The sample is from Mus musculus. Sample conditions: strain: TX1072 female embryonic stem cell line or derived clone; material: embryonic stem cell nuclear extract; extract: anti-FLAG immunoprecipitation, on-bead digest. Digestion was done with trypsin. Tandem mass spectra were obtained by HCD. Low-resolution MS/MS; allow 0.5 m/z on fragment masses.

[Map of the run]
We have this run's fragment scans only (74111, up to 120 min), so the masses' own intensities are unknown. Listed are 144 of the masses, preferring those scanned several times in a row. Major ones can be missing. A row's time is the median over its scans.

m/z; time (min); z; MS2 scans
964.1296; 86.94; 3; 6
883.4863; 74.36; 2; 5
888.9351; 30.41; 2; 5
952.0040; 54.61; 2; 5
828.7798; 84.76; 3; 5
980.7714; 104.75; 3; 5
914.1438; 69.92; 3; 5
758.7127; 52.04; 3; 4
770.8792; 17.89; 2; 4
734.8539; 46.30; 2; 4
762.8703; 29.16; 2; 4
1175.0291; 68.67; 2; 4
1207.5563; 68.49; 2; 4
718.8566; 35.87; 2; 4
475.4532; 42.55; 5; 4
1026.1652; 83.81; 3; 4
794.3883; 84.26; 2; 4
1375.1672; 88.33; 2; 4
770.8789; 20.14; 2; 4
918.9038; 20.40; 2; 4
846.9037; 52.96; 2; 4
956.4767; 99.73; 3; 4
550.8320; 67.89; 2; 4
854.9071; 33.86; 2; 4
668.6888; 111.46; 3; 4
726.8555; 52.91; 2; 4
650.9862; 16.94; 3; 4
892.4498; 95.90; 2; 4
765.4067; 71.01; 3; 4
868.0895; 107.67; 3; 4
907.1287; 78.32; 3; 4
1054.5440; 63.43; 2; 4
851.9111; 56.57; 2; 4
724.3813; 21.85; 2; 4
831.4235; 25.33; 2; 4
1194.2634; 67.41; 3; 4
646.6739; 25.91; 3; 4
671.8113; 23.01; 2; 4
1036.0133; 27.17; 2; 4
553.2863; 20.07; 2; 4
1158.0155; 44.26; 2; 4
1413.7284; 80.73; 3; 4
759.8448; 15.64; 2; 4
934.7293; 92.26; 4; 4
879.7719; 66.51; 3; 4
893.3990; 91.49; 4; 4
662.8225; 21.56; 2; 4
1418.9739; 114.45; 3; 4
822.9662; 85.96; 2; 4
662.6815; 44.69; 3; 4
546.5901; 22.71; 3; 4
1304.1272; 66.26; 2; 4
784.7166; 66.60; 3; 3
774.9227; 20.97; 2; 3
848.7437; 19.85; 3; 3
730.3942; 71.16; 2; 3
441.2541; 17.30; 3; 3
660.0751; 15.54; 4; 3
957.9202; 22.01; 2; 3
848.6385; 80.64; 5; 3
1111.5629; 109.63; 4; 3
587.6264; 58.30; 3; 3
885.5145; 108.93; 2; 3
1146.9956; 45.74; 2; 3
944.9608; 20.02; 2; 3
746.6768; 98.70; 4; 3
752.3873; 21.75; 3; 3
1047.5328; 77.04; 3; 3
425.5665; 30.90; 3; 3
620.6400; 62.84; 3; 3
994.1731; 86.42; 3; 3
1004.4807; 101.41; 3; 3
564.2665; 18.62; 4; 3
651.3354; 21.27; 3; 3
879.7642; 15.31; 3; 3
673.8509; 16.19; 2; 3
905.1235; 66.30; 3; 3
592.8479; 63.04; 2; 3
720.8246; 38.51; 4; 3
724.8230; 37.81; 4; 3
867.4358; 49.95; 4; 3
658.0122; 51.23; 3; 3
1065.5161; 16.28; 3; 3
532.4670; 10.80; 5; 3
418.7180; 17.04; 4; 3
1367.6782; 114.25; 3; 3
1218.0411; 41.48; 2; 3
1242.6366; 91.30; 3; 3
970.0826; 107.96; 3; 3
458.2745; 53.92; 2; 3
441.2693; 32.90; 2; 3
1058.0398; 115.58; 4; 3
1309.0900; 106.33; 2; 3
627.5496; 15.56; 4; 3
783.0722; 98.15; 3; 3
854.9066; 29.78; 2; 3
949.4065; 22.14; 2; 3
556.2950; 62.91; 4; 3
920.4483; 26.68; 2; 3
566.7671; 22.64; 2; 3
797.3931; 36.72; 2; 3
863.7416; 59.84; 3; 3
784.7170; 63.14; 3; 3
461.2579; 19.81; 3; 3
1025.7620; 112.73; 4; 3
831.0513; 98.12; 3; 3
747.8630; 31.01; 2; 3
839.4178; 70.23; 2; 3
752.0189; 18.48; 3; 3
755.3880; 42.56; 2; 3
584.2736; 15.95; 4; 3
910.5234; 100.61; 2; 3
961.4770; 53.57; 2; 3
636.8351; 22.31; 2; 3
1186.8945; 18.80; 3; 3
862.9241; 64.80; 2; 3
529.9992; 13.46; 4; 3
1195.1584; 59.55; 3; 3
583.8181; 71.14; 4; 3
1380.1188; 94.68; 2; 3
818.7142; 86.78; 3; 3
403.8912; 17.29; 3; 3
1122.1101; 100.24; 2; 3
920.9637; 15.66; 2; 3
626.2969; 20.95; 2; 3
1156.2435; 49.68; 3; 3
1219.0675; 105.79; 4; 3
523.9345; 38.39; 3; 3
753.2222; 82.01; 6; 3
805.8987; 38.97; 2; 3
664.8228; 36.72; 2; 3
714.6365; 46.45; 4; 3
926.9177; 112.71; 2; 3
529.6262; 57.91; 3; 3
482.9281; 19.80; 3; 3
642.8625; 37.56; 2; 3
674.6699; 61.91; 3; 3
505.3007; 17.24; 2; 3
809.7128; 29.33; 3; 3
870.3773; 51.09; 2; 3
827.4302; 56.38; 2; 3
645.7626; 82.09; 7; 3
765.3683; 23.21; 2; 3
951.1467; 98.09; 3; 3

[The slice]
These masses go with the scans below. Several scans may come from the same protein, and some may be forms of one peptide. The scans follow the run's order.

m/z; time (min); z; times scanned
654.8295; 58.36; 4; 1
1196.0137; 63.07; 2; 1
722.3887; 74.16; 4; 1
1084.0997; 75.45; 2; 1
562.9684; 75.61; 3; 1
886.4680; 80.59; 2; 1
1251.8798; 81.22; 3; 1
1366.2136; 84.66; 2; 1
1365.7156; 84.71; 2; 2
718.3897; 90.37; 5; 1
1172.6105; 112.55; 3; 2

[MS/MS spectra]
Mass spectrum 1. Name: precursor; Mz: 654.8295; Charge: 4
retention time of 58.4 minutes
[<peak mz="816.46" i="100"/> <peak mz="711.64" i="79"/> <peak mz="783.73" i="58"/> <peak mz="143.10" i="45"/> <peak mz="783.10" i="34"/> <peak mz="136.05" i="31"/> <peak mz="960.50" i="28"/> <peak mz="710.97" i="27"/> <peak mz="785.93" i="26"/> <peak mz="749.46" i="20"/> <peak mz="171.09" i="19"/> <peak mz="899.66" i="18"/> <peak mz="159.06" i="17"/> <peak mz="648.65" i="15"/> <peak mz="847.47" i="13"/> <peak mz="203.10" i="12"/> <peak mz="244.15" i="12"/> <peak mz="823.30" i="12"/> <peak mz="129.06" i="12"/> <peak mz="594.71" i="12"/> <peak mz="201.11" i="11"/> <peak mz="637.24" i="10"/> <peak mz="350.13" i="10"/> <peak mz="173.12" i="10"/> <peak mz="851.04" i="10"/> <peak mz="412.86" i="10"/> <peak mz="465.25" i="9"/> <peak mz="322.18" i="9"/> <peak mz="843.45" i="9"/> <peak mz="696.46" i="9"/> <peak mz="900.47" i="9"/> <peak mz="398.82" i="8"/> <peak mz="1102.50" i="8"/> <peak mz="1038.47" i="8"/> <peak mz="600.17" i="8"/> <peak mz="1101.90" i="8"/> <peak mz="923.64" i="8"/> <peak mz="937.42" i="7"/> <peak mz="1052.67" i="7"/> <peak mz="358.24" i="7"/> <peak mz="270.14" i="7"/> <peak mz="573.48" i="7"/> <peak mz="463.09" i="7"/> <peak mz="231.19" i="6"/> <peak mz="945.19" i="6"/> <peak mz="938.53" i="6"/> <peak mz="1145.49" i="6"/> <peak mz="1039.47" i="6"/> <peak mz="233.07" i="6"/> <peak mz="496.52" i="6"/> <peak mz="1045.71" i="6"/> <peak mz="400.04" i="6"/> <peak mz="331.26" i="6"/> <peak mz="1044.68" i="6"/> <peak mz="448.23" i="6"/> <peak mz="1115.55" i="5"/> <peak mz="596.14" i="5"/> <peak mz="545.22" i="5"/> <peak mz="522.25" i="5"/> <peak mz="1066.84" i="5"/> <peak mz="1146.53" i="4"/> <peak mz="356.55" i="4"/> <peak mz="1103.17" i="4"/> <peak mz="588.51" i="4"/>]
Rank 1: GIVTDPVRGNLYWTDWNRDNPK
Certainty: very strong
Fragment ions:
129.06 y1-H2O
136.05 Y immonium
143.10 a2
159.06 W immonium
171.09 b2
244.15 y2
270.14 b3
358.24 y3
448.23 b9^2
465.25 y7^2
573.48 y9^2
749.46 y18^3
783.10 y19^3
816.46 y20^3
937.42 b16^2
1044.68 y8
1145.49 y9
1146.53 y9 isotope

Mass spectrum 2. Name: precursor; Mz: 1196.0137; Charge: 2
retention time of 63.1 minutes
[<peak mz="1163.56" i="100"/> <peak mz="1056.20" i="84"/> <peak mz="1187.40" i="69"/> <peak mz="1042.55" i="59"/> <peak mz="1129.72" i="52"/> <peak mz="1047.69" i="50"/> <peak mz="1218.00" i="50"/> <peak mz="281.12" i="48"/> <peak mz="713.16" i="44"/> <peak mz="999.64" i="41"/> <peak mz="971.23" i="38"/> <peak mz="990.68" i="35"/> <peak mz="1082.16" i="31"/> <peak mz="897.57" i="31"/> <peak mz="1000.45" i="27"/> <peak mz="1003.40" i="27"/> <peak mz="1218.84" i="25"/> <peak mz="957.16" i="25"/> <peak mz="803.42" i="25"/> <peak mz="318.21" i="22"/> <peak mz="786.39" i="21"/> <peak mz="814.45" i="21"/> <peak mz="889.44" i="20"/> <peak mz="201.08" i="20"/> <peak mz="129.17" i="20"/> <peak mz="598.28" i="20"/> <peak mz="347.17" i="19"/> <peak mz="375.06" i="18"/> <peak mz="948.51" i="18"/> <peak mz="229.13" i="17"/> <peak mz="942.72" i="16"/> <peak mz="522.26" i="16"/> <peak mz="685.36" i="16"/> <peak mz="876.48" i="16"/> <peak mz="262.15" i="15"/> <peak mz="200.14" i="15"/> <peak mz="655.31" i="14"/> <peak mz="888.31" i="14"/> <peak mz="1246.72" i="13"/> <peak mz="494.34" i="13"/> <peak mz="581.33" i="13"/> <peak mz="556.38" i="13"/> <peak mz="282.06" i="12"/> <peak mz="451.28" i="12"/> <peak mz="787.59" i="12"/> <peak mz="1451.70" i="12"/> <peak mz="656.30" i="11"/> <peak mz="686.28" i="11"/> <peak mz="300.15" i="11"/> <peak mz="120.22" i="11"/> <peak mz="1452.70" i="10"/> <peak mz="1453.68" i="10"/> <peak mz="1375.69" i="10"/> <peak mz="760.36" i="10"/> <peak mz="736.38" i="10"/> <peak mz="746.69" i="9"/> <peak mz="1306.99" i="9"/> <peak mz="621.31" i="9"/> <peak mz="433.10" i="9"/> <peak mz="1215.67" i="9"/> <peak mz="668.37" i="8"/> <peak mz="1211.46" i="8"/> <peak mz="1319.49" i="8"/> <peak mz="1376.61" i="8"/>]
Rank 1: VEAKKEESEESEDDMGFGLFD
Certainty: very strong
Fragment ions:
120.22 F immonium
201.08 a2
229.13 b2
281.12 y2
300.15 b3
451.28 y4
556.38 b5
598.28 y5
655.31 y6
668.37 b6-NH3
685.36 b6
786.39 y7
787.59 y7 isotope
803.42 b14^2
814.45 b7
897.57 b16^2
971.23 b17^2
999.64 b18^2
1056.20 b19^2
1082.16 y19^2
1129.72 b20^2
1187.40 prec-H2O^2
1246.72 b11
1375.69 b12
1376.61 b12 isotope

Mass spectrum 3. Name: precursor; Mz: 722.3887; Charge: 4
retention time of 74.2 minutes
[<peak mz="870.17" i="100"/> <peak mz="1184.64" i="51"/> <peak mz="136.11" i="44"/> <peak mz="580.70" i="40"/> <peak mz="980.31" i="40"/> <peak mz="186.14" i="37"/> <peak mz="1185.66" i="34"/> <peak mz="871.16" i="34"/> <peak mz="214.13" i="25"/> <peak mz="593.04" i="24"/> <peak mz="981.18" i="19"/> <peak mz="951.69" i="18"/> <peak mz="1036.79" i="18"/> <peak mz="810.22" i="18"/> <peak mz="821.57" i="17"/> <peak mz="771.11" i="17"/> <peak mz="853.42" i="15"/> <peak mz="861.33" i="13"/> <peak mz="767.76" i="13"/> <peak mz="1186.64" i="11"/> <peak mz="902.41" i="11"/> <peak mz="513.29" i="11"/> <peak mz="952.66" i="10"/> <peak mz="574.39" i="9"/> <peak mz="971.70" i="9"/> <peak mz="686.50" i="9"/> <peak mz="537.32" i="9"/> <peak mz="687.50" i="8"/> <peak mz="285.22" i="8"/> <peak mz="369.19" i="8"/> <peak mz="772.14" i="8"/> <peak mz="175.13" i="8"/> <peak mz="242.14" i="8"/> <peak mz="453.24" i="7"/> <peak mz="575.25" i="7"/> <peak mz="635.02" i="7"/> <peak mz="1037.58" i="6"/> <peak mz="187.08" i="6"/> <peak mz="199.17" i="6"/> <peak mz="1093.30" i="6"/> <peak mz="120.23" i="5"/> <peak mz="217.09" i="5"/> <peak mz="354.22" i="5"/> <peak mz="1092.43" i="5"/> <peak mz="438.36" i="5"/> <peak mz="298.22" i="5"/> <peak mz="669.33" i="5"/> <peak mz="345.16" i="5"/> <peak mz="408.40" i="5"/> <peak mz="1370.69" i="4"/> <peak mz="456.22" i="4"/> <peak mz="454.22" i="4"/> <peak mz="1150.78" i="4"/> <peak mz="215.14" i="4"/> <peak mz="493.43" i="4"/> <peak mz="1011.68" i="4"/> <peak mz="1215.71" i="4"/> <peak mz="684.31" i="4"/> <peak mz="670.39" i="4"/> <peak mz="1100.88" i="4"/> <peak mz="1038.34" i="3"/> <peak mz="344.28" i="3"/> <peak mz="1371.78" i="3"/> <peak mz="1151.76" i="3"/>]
Rank 1: NVASVCLQIGYPTVASVPHSIINGYKR
Certainty: very strong
Fragment ions:
136.11 Y immonium
175.13 y1
186.14 a2
214.13 b2
285.22 b3 or y2-H2O
354.22 b4-H2O
453.24 b5-H2O
574.39 b6
580.70 y16^3
593.04 y10^2
669.33 b7-H2O
771.11 y14^2
821.57 y15^2
861.33 y16-H2O^2 or y16-NH3^2
870.17 y16^2
951.69 y17^2
980.31 y18^2
1036.79 y19^2
1100.88 y20^2
1184.64 y10
1185.66 y10 isotope
1370.69 y12
1371.78 y12 isotope

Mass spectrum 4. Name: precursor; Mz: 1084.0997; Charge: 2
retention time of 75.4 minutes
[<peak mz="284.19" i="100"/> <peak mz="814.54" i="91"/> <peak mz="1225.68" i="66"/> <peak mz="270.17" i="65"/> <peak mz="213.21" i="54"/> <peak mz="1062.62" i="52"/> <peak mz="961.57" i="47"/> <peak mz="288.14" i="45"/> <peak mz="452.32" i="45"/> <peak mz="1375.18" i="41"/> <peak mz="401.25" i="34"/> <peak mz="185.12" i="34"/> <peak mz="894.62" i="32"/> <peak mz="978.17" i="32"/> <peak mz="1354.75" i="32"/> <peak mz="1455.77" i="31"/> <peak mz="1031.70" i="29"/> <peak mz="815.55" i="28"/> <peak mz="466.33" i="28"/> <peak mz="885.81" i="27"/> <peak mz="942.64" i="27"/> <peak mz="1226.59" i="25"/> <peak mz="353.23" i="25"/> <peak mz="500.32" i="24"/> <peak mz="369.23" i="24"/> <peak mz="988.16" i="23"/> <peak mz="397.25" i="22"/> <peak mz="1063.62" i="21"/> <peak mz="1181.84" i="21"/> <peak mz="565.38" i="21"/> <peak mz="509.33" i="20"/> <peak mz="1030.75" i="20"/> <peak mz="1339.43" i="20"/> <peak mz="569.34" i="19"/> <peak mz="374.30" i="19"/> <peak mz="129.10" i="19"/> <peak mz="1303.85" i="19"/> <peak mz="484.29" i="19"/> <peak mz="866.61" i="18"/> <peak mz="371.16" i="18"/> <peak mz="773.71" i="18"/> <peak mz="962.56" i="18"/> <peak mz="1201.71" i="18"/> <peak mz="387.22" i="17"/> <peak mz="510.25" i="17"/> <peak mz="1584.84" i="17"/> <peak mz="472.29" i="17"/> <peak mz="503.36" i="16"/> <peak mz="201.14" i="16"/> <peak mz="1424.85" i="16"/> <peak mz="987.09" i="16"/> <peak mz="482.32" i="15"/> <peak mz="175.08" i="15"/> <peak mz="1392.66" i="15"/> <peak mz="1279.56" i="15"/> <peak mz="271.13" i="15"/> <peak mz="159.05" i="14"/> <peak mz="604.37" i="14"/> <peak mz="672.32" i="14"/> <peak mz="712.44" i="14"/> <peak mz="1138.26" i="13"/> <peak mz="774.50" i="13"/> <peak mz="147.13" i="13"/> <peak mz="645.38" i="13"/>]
Rank 1: VLALSVETEYTFPLTEKVK
Certainty: very strong
Fragment ions:
129.10 y1-H2O
147.13 y1
185.12 a2
213.21 b2
284.19 b3
369.23 a4
374.30 y3
397.25 b4
466.33 b5-H2O
484.29 b5
503.36 y4
565.38 b6-H2O
604.37 y5
712.44 b7
814.54 y7
815.55 y7 isotope
942.64 y16^2 or b9
961.57 y8
962.56 y8 isotope
978.17 y17^2
1062.62 y9
1063.62 y9 isotope
1225.68 y10
1226.59 y10 isotope
1354.75 y11
1455.77 y12
1584.84 y13

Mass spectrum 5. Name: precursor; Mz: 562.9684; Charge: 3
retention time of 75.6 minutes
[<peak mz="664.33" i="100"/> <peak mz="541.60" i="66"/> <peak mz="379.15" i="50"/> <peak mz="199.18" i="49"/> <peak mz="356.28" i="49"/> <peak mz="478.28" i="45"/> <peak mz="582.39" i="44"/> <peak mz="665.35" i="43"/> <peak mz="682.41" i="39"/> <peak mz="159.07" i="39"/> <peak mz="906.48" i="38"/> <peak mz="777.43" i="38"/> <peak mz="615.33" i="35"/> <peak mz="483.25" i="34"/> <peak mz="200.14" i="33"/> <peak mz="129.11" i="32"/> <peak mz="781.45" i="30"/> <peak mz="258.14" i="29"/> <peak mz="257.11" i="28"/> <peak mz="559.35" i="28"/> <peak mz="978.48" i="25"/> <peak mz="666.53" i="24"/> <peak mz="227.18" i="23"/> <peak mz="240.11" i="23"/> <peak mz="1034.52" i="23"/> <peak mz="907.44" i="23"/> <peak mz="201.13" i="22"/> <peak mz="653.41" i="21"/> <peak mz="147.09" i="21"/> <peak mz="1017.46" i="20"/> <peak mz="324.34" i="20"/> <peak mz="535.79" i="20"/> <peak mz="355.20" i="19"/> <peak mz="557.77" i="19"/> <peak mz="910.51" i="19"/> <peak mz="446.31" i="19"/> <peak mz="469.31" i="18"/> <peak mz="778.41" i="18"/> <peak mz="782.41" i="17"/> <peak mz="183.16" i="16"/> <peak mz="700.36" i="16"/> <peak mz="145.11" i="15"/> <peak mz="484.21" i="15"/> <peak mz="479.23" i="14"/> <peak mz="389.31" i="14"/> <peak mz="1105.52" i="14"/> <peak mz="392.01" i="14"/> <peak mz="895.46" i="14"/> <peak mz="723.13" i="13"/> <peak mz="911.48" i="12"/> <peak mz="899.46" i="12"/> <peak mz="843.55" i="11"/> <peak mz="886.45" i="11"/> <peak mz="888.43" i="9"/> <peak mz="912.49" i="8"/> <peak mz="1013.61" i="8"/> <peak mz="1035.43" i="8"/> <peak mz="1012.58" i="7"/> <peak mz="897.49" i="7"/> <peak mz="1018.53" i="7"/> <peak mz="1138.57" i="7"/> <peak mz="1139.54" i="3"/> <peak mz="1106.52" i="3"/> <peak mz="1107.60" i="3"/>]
Rank 1: LIQQVAQEIWVCEK
Certainty: very strong
Fragment ions:
129.11 y1-H2O
147.09 y1
159.07 W immonium
199.18 a2
227.18 b2
258.14 y2-H2O
355.20 b3
379.15 y3
389.31 y6^2
478.28 y4
479.23 y4 isotope
483.25 b4
484.21 b4 isotope
582.39 b5
653.41 b6
664.33 y5
665.35 y5 isotope
777.43 y6
778.41 y6 isotope
781.45 b7
782.41 b7 isotope
888.43 y7-H2O
906.48 y7
907.44 y7 isotope
910.51 b8
911.48 b8 isotope
1017.46 y8-NH3
1018.53 y8-NH3 isotope
1034.52 y8
1035.43 y8 isotope
1105.52 y9
1106.52 y9 isotope

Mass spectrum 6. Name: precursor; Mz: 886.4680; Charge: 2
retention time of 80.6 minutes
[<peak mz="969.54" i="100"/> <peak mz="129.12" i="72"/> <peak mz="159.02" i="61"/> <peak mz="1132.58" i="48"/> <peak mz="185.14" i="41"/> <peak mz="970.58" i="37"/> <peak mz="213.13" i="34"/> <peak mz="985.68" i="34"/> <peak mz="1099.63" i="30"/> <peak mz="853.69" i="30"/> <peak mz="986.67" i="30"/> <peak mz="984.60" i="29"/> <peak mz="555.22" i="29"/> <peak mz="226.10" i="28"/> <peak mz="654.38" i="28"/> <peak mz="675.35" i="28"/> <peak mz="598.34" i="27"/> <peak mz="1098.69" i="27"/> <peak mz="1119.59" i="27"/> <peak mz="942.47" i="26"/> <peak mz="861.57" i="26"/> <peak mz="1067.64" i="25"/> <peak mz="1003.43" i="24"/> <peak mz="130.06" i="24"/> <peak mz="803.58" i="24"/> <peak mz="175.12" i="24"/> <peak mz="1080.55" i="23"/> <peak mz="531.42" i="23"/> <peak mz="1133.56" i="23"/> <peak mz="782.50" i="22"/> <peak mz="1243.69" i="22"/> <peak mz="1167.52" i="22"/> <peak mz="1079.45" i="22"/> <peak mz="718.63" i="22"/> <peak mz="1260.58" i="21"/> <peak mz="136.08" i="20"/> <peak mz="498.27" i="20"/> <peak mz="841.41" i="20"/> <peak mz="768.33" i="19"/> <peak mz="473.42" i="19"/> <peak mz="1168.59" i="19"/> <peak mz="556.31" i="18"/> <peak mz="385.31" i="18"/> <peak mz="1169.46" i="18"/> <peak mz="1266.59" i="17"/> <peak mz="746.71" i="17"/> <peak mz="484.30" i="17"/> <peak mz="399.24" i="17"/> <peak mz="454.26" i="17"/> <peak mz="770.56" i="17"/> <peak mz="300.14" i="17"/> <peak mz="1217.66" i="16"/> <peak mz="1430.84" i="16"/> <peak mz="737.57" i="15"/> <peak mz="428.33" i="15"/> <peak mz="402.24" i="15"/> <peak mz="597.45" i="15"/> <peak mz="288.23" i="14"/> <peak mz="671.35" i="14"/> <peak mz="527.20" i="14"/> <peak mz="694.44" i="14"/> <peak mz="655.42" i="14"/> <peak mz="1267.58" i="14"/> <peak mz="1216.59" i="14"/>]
Rank 1: VLEGLQYPFAVTSYGK
Certainty: very strong
Fragment ions:
129.12 y1-H2O
136.08 Y immonium
185.14 a2
213.13 b2
399.24 b4
454.26 y4
484.30 a5
555.22 y5
654.38 y6
655.42 y6 isotope
803.58 b7
969.54 y9
970.58 y9 isotope
1132.58 y10
1133.56 y10 isotope
1217.66 b11
1260.58 y11
1430.84 y13

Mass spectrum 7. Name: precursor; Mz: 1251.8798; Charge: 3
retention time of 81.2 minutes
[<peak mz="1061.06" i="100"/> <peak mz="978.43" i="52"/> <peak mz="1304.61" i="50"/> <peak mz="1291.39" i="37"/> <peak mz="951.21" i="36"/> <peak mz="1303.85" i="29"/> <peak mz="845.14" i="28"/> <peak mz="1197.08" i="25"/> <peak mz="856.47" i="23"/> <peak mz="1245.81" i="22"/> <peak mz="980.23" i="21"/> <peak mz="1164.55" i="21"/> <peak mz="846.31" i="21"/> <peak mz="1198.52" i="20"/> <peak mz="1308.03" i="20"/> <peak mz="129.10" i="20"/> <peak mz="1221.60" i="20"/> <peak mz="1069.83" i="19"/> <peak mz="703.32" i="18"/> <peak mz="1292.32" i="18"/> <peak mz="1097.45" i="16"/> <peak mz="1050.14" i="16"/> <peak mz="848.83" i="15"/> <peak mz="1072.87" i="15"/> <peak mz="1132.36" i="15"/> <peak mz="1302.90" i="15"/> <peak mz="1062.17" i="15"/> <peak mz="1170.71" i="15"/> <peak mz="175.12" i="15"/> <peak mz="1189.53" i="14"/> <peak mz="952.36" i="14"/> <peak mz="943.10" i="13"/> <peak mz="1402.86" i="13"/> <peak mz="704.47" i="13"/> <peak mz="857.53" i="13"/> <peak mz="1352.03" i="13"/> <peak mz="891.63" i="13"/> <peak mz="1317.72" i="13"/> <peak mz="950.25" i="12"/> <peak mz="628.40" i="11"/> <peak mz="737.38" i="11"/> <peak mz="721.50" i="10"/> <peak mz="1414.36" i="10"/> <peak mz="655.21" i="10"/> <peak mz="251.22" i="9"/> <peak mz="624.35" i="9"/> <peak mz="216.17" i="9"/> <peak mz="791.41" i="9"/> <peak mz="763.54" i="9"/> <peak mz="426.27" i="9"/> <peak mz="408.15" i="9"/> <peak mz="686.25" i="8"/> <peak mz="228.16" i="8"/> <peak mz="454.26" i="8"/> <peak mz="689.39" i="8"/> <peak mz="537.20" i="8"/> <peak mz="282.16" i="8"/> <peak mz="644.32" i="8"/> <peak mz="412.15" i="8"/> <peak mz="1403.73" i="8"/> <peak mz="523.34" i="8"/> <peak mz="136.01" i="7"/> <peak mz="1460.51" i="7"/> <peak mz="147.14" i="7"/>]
Rank 1: EGLGSNYLGGCSPTEEEEPDPTNLNVDHDFFQN(+0.98)K
Certainty: weak
Close rivals: EGLGSNYLGGCSPTEEEEPDPTNLNVDHDFFQNK with an M+1 precursor [very weak]; EGLGSNYLGGCSPTEEEEPDPTNLN(+0.98)VDHDFFQNK [very weak]; EGLGSNYLGGCSPTEEEEPDPTNLNVDHDFFQ(+0.98)NK [very weak]
A deamidated peptide is hard to tell from a heavier isotope of the unmodified one.
Fragment ions (best match):
129.10 y1-H2O
136.01 Y immonium
147.14 y1
282.16 b3-H2O
426.27 b5-H2O
537.20 y4
689.39 y11^2
703.32 b7-H2O
721.50 b7
951.21 y16^2
1132.36 b22^2 or y9-H2O
1245.81 b24^2
1302.90 b25^2
1352.03 y23^2 or b26^2
1460.51 y26^2

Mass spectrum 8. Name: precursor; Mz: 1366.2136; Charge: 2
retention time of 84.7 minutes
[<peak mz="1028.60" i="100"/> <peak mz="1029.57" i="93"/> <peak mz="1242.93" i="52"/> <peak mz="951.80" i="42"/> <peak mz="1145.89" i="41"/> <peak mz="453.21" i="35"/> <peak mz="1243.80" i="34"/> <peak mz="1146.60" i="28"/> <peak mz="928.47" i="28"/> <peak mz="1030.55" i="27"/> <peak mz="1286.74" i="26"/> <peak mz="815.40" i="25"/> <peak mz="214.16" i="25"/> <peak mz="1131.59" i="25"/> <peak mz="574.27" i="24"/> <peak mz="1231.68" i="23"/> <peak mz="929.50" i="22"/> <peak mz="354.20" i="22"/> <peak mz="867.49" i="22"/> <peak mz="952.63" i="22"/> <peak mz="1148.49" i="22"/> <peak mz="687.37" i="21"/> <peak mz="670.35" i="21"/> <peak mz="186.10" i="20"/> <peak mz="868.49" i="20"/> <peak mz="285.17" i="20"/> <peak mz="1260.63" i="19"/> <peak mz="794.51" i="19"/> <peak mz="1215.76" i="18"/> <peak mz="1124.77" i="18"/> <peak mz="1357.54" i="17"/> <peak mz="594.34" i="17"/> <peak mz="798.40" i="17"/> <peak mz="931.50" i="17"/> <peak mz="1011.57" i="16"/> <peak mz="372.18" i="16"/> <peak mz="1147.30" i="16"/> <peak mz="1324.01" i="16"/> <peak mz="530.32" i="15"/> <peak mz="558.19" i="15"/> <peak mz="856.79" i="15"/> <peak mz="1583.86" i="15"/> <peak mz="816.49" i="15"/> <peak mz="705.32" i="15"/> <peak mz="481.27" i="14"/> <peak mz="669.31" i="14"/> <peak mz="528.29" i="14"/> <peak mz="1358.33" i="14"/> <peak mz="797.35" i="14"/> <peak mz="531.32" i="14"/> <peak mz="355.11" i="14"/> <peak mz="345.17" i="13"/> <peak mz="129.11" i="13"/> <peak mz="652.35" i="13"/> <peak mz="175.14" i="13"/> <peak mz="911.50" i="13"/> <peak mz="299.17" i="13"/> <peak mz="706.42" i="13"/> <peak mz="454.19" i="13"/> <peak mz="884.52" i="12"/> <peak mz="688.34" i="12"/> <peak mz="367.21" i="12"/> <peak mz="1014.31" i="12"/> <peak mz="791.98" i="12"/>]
Rank 1: no reliable match

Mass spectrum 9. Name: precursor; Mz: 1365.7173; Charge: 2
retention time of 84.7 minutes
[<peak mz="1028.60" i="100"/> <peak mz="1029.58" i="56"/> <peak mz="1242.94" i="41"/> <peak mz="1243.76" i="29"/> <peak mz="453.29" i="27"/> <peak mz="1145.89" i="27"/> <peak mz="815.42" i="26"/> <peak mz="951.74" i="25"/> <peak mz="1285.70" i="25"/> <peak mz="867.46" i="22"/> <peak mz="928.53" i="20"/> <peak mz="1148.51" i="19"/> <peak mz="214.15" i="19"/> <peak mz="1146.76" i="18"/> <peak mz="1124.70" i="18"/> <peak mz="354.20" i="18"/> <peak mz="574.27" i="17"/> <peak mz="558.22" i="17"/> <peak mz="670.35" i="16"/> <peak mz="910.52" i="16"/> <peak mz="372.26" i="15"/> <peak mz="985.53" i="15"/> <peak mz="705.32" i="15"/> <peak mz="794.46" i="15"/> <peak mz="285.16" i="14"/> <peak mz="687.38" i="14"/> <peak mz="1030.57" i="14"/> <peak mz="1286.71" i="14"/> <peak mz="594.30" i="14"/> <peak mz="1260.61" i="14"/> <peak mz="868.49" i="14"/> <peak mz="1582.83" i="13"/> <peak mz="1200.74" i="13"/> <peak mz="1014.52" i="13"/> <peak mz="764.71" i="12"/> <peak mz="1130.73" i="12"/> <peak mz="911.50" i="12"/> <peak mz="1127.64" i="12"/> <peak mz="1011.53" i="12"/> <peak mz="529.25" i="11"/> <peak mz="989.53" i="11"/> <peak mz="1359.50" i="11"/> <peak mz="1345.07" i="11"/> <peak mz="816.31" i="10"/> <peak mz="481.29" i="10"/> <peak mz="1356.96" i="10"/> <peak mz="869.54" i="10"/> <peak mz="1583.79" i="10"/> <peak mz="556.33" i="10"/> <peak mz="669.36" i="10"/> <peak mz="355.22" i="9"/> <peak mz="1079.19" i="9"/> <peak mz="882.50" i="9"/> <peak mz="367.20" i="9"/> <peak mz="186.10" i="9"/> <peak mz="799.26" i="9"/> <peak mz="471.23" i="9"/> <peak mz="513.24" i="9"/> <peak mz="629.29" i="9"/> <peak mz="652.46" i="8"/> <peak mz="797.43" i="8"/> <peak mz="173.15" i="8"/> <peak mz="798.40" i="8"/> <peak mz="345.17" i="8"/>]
Compared with scan 3, the neutral mass is about 156.11 Da lighter. The peaks in common include scan 3's b2 and b6. Shifted by that mass: scan 3's y10 to 1028.60 (y9 here).
Rank 1: NVASVCLQIGYPTVASVPHSIINGYK
Certainty: very strong
Fragment ions:
186.10 a2
214.15 b2
285.16 b3
354.20 b4-H2O
367.20 y3
372.26 b4
453.29 b5-H2O
471.23 b5
481.29 y4
556.33 b6-H2O
574.27 b6
594.30 y5
669.36 b7-H2O
670.35 b7-NH3
687.38 b7
794.46 y7
797.43 b8-H2O
815.42 b8
816.31 b8 isotope
910.52 b9-H2O
928.53 b9
985.53 b10
1011.53 y9-NH3
1028.60 y9
1029.58 y9 isotope
1079.19 y20^2
1127.64 y10
1130.73 y21^2 or b11-H2O
1148.51 b11
1285.70 y12
1286.71 y12 isotope
1356.96 prec-H2O^2
1582.83 y15
1583.79 y15 isotope

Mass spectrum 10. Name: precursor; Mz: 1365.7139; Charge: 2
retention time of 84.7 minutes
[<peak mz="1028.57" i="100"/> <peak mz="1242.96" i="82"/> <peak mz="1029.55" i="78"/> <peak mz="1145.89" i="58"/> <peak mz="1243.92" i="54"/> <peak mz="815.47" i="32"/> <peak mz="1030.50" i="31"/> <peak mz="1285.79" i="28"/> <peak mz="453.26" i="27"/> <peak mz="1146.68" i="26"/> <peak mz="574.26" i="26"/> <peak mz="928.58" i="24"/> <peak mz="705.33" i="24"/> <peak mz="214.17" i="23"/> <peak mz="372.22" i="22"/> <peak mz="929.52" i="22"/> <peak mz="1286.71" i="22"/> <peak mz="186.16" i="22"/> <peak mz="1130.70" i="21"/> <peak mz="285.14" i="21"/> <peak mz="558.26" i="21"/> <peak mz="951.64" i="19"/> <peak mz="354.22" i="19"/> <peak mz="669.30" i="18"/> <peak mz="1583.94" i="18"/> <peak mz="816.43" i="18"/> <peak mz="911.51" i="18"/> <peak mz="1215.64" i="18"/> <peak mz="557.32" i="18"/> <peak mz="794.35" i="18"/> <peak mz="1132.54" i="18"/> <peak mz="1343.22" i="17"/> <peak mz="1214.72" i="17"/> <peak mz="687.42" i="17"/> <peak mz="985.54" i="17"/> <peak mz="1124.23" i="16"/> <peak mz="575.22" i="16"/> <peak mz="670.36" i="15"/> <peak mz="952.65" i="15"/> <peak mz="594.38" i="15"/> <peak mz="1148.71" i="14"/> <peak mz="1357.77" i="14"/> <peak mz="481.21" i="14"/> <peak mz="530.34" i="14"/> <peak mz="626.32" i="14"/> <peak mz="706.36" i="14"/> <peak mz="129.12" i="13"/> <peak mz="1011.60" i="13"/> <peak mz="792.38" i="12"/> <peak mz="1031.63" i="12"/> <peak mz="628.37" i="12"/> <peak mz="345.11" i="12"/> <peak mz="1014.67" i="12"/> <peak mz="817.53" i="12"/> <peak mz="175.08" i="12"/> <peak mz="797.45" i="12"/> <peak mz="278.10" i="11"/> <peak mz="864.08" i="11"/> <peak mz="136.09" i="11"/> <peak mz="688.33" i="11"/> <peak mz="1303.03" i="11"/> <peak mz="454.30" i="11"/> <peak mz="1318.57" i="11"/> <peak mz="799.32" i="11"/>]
Same precursor as scan 9 and at about the same time. The peaks in common include scan 9's b9, b10, b11, y4, y5, y7, y9 and y12.
Rank 1: NVASVCLQIGYPTVASVPHSIINGYK
Certainty: very strong
Fragment ions:
129.12 y1-H2O
136.09 Y immonium
186.16 a2
214.17 b2
285.14 b3
354.22 b4-H2O
372.22 b4
453.26 b5-H2O
481.21 y4
557.32 b6-NH3
574.26 b6
594.38 y5
669.30 b7-H2O
687.42 b7
794.35 y7
797.45 b8-H2O
815.47 b8
816.43 b8 isotope
911.51 b9-NH3
928.58 b9
985.54 b10
1011.60 y9-NH3
1028.57 y9
1029.55 y9 isotope
1130.70 b11-H2O or y21^2
1148.71 b11
1214.72 y11
1285.79 y12
1286.71 y12 isotope

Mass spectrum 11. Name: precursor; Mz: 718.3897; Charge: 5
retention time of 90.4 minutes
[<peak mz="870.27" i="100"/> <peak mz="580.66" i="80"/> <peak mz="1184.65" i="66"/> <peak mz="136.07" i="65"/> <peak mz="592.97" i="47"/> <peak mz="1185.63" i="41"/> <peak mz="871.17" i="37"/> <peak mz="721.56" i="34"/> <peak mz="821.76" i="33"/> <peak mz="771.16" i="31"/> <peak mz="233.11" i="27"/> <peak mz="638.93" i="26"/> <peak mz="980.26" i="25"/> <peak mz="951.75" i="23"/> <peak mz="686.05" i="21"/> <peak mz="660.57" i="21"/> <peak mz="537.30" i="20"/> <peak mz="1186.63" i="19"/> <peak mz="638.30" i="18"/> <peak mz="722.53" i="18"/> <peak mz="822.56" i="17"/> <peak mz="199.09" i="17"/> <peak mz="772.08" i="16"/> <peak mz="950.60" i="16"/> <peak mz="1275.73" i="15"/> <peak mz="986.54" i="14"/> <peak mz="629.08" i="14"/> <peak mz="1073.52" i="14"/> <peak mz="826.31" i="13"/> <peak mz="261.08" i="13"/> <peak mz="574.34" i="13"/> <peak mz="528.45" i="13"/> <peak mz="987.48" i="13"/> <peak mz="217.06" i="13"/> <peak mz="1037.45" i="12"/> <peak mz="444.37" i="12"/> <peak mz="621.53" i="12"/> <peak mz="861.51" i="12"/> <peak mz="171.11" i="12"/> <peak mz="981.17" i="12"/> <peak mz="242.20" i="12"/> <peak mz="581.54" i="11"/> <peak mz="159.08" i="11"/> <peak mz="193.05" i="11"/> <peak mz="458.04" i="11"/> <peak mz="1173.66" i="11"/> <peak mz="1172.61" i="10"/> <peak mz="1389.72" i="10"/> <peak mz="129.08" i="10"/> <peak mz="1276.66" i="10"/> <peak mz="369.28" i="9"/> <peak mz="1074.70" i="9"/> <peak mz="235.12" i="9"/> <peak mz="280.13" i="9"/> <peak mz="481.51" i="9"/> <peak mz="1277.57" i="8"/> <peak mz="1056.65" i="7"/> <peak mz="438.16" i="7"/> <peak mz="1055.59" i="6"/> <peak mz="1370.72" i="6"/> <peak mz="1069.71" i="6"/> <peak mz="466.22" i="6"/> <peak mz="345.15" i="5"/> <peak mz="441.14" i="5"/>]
Relative to scan 3, the neutral mass is about 701.39 Da heavier. Recurring here: scan 3's y10, y10^2, y14^2, y15^2, y16^2, y16^3, y17^2 and y18^2. Shifted by that mass: scan 3's b6 to 1275.73 (b12 here).
Rank 1: FLEGVRNVASVCLQIGYPTVASVPHSIINGYKR
Certainty: very strong
Fragment ions:
136.07 Y immonium
233.11 a2
261.08 b2
466.22 y3
528.45 b5-H2O or b10-H2O^2
537.30 b10^2
580.66 y16^3
592.97 y10^2
638.30 b12^2
721.56 y13^2
771.16 y14^2
821.76 y15^2
870.27 y16^2
950.60 y8
951.75 y17^2
980.26 y18^2
986.54 b9
1055.59 b10-H2O
1056.65 b10-NH3
1069.71 y9-H2O
1073.52 b10
1074.70 b10 isotope
1172.61 b11
1184.65 y10
1185.63 y10 isotope
1275.73 b12
1276.66 b12 isotope

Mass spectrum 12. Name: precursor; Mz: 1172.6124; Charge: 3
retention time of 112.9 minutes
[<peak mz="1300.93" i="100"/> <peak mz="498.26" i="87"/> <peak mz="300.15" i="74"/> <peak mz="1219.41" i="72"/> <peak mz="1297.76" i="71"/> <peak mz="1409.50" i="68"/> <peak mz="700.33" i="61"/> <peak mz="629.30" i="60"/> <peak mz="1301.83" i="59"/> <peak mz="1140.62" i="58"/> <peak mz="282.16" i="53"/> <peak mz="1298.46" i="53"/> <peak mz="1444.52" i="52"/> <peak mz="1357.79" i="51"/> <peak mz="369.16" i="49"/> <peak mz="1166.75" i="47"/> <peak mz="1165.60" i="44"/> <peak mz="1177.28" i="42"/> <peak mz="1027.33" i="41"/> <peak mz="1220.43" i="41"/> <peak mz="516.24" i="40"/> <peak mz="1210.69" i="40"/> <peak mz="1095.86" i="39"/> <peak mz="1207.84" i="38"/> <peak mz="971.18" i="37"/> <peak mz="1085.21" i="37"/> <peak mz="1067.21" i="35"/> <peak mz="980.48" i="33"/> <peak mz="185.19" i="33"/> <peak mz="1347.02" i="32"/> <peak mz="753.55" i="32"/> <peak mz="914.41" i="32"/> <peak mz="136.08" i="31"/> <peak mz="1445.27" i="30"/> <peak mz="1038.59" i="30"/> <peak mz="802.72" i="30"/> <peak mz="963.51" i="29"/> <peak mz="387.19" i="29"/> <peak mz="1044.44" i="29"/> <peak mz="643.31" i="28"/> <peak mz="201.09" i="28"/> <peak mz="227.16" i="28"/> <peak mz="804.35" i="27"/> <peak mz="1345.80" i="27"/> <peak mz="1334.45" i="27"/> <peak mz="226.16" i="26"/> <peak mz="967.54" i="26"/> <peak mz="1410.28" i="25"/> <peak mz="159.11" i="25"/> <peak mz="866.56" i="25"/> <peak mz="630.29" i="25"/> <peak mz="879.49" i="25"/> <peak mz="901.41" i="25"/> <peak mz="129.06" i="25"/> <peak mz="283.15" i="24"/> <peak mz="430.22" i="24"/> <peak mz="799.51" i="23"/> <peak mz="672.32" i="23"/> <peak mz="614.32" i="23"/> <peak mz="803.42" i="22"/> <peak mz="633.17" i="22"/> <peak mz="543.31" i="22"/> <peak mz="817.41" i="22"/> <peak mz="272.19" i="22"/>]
Rank 1: (+42.01)-ASVSELACIYSALILHDDEVTVTEDKINALIK
Certainty: strong
Fragment ions:
129.06 y1-H2O
136.08 Y immonium
201.09 b2
272.19 a3
282.16 b3-H2O
300.15 b3
369.16 b4-H2O
387.19 b4
498.26 b5-H2O
516.24 b5
629.30 b6
630.29 b6 isotope
672.32 a7
700.33 b7
799.51 y7
803.42 b8
963.51 b18-H2O^2 or y26^3
1027.33 y18^2
1140.62 y20^2
1166.75 prec-H2O^3
1219.41 y22^2
1300.93 y23^2
1444.52 y26^2

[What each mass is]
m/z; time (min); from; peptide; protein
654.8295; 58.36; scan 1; GIVTDPVRGNLYWTDWNRDNPK; Nid1
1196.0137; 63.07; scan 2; VEAKKEESEESEDDMGFGLFD; Rplp1
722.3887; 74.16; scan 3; NVASVCLQIGYPTVASVPHSIINGYKR; Rplp0
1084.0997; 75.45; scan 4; VLALSVETEYTFPLTEKVK; Rplp0
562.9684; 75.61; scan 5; LIQQVAQEIWVCEK; Abcf2
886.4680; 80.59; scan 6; VLEGLQYPFAVTSYGK; Nid1
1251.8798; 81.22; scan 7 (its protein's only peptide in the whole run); EGLGSNYLGGCSPTEEEEPDPTNLNVDHDFFQN(+0.98)K (uncertain); Foxred1 (rests on one peptide)
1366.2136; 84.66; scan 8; no label; -
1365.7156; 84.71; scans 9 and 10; NVASVCLQIGYPTVASVPHSIINGYK; Rplp0
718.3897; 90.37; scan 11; FLEGVRNVASVCLQIGYPTVASVPHSIINGYKR; Rplp0
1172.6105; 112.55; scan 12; (+42.01)-ASVSELACIYSALILHDDEVTVTEDKINALIK; Rplp1

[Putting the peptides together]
- Scans 1 and 6: 2 peptides of Nidogen-1 (Nid1, P10493). These scans cover residues 1066-1087 and 1144-1159 of its 1245 residues.
- Scans 2 and 12: 2 peptides of Large ribosomal subunit protein P1 (Rplp1, P47955). These scans cover residues 2-33 and 94-114 of its 114 residues.
- Scans 3, 4, 9, 10 and 11: 4 peptides of Large ribosomal subunit protein uL10 (Rplp0, P14869). These scans cover residues 215-266 of its 317 residues.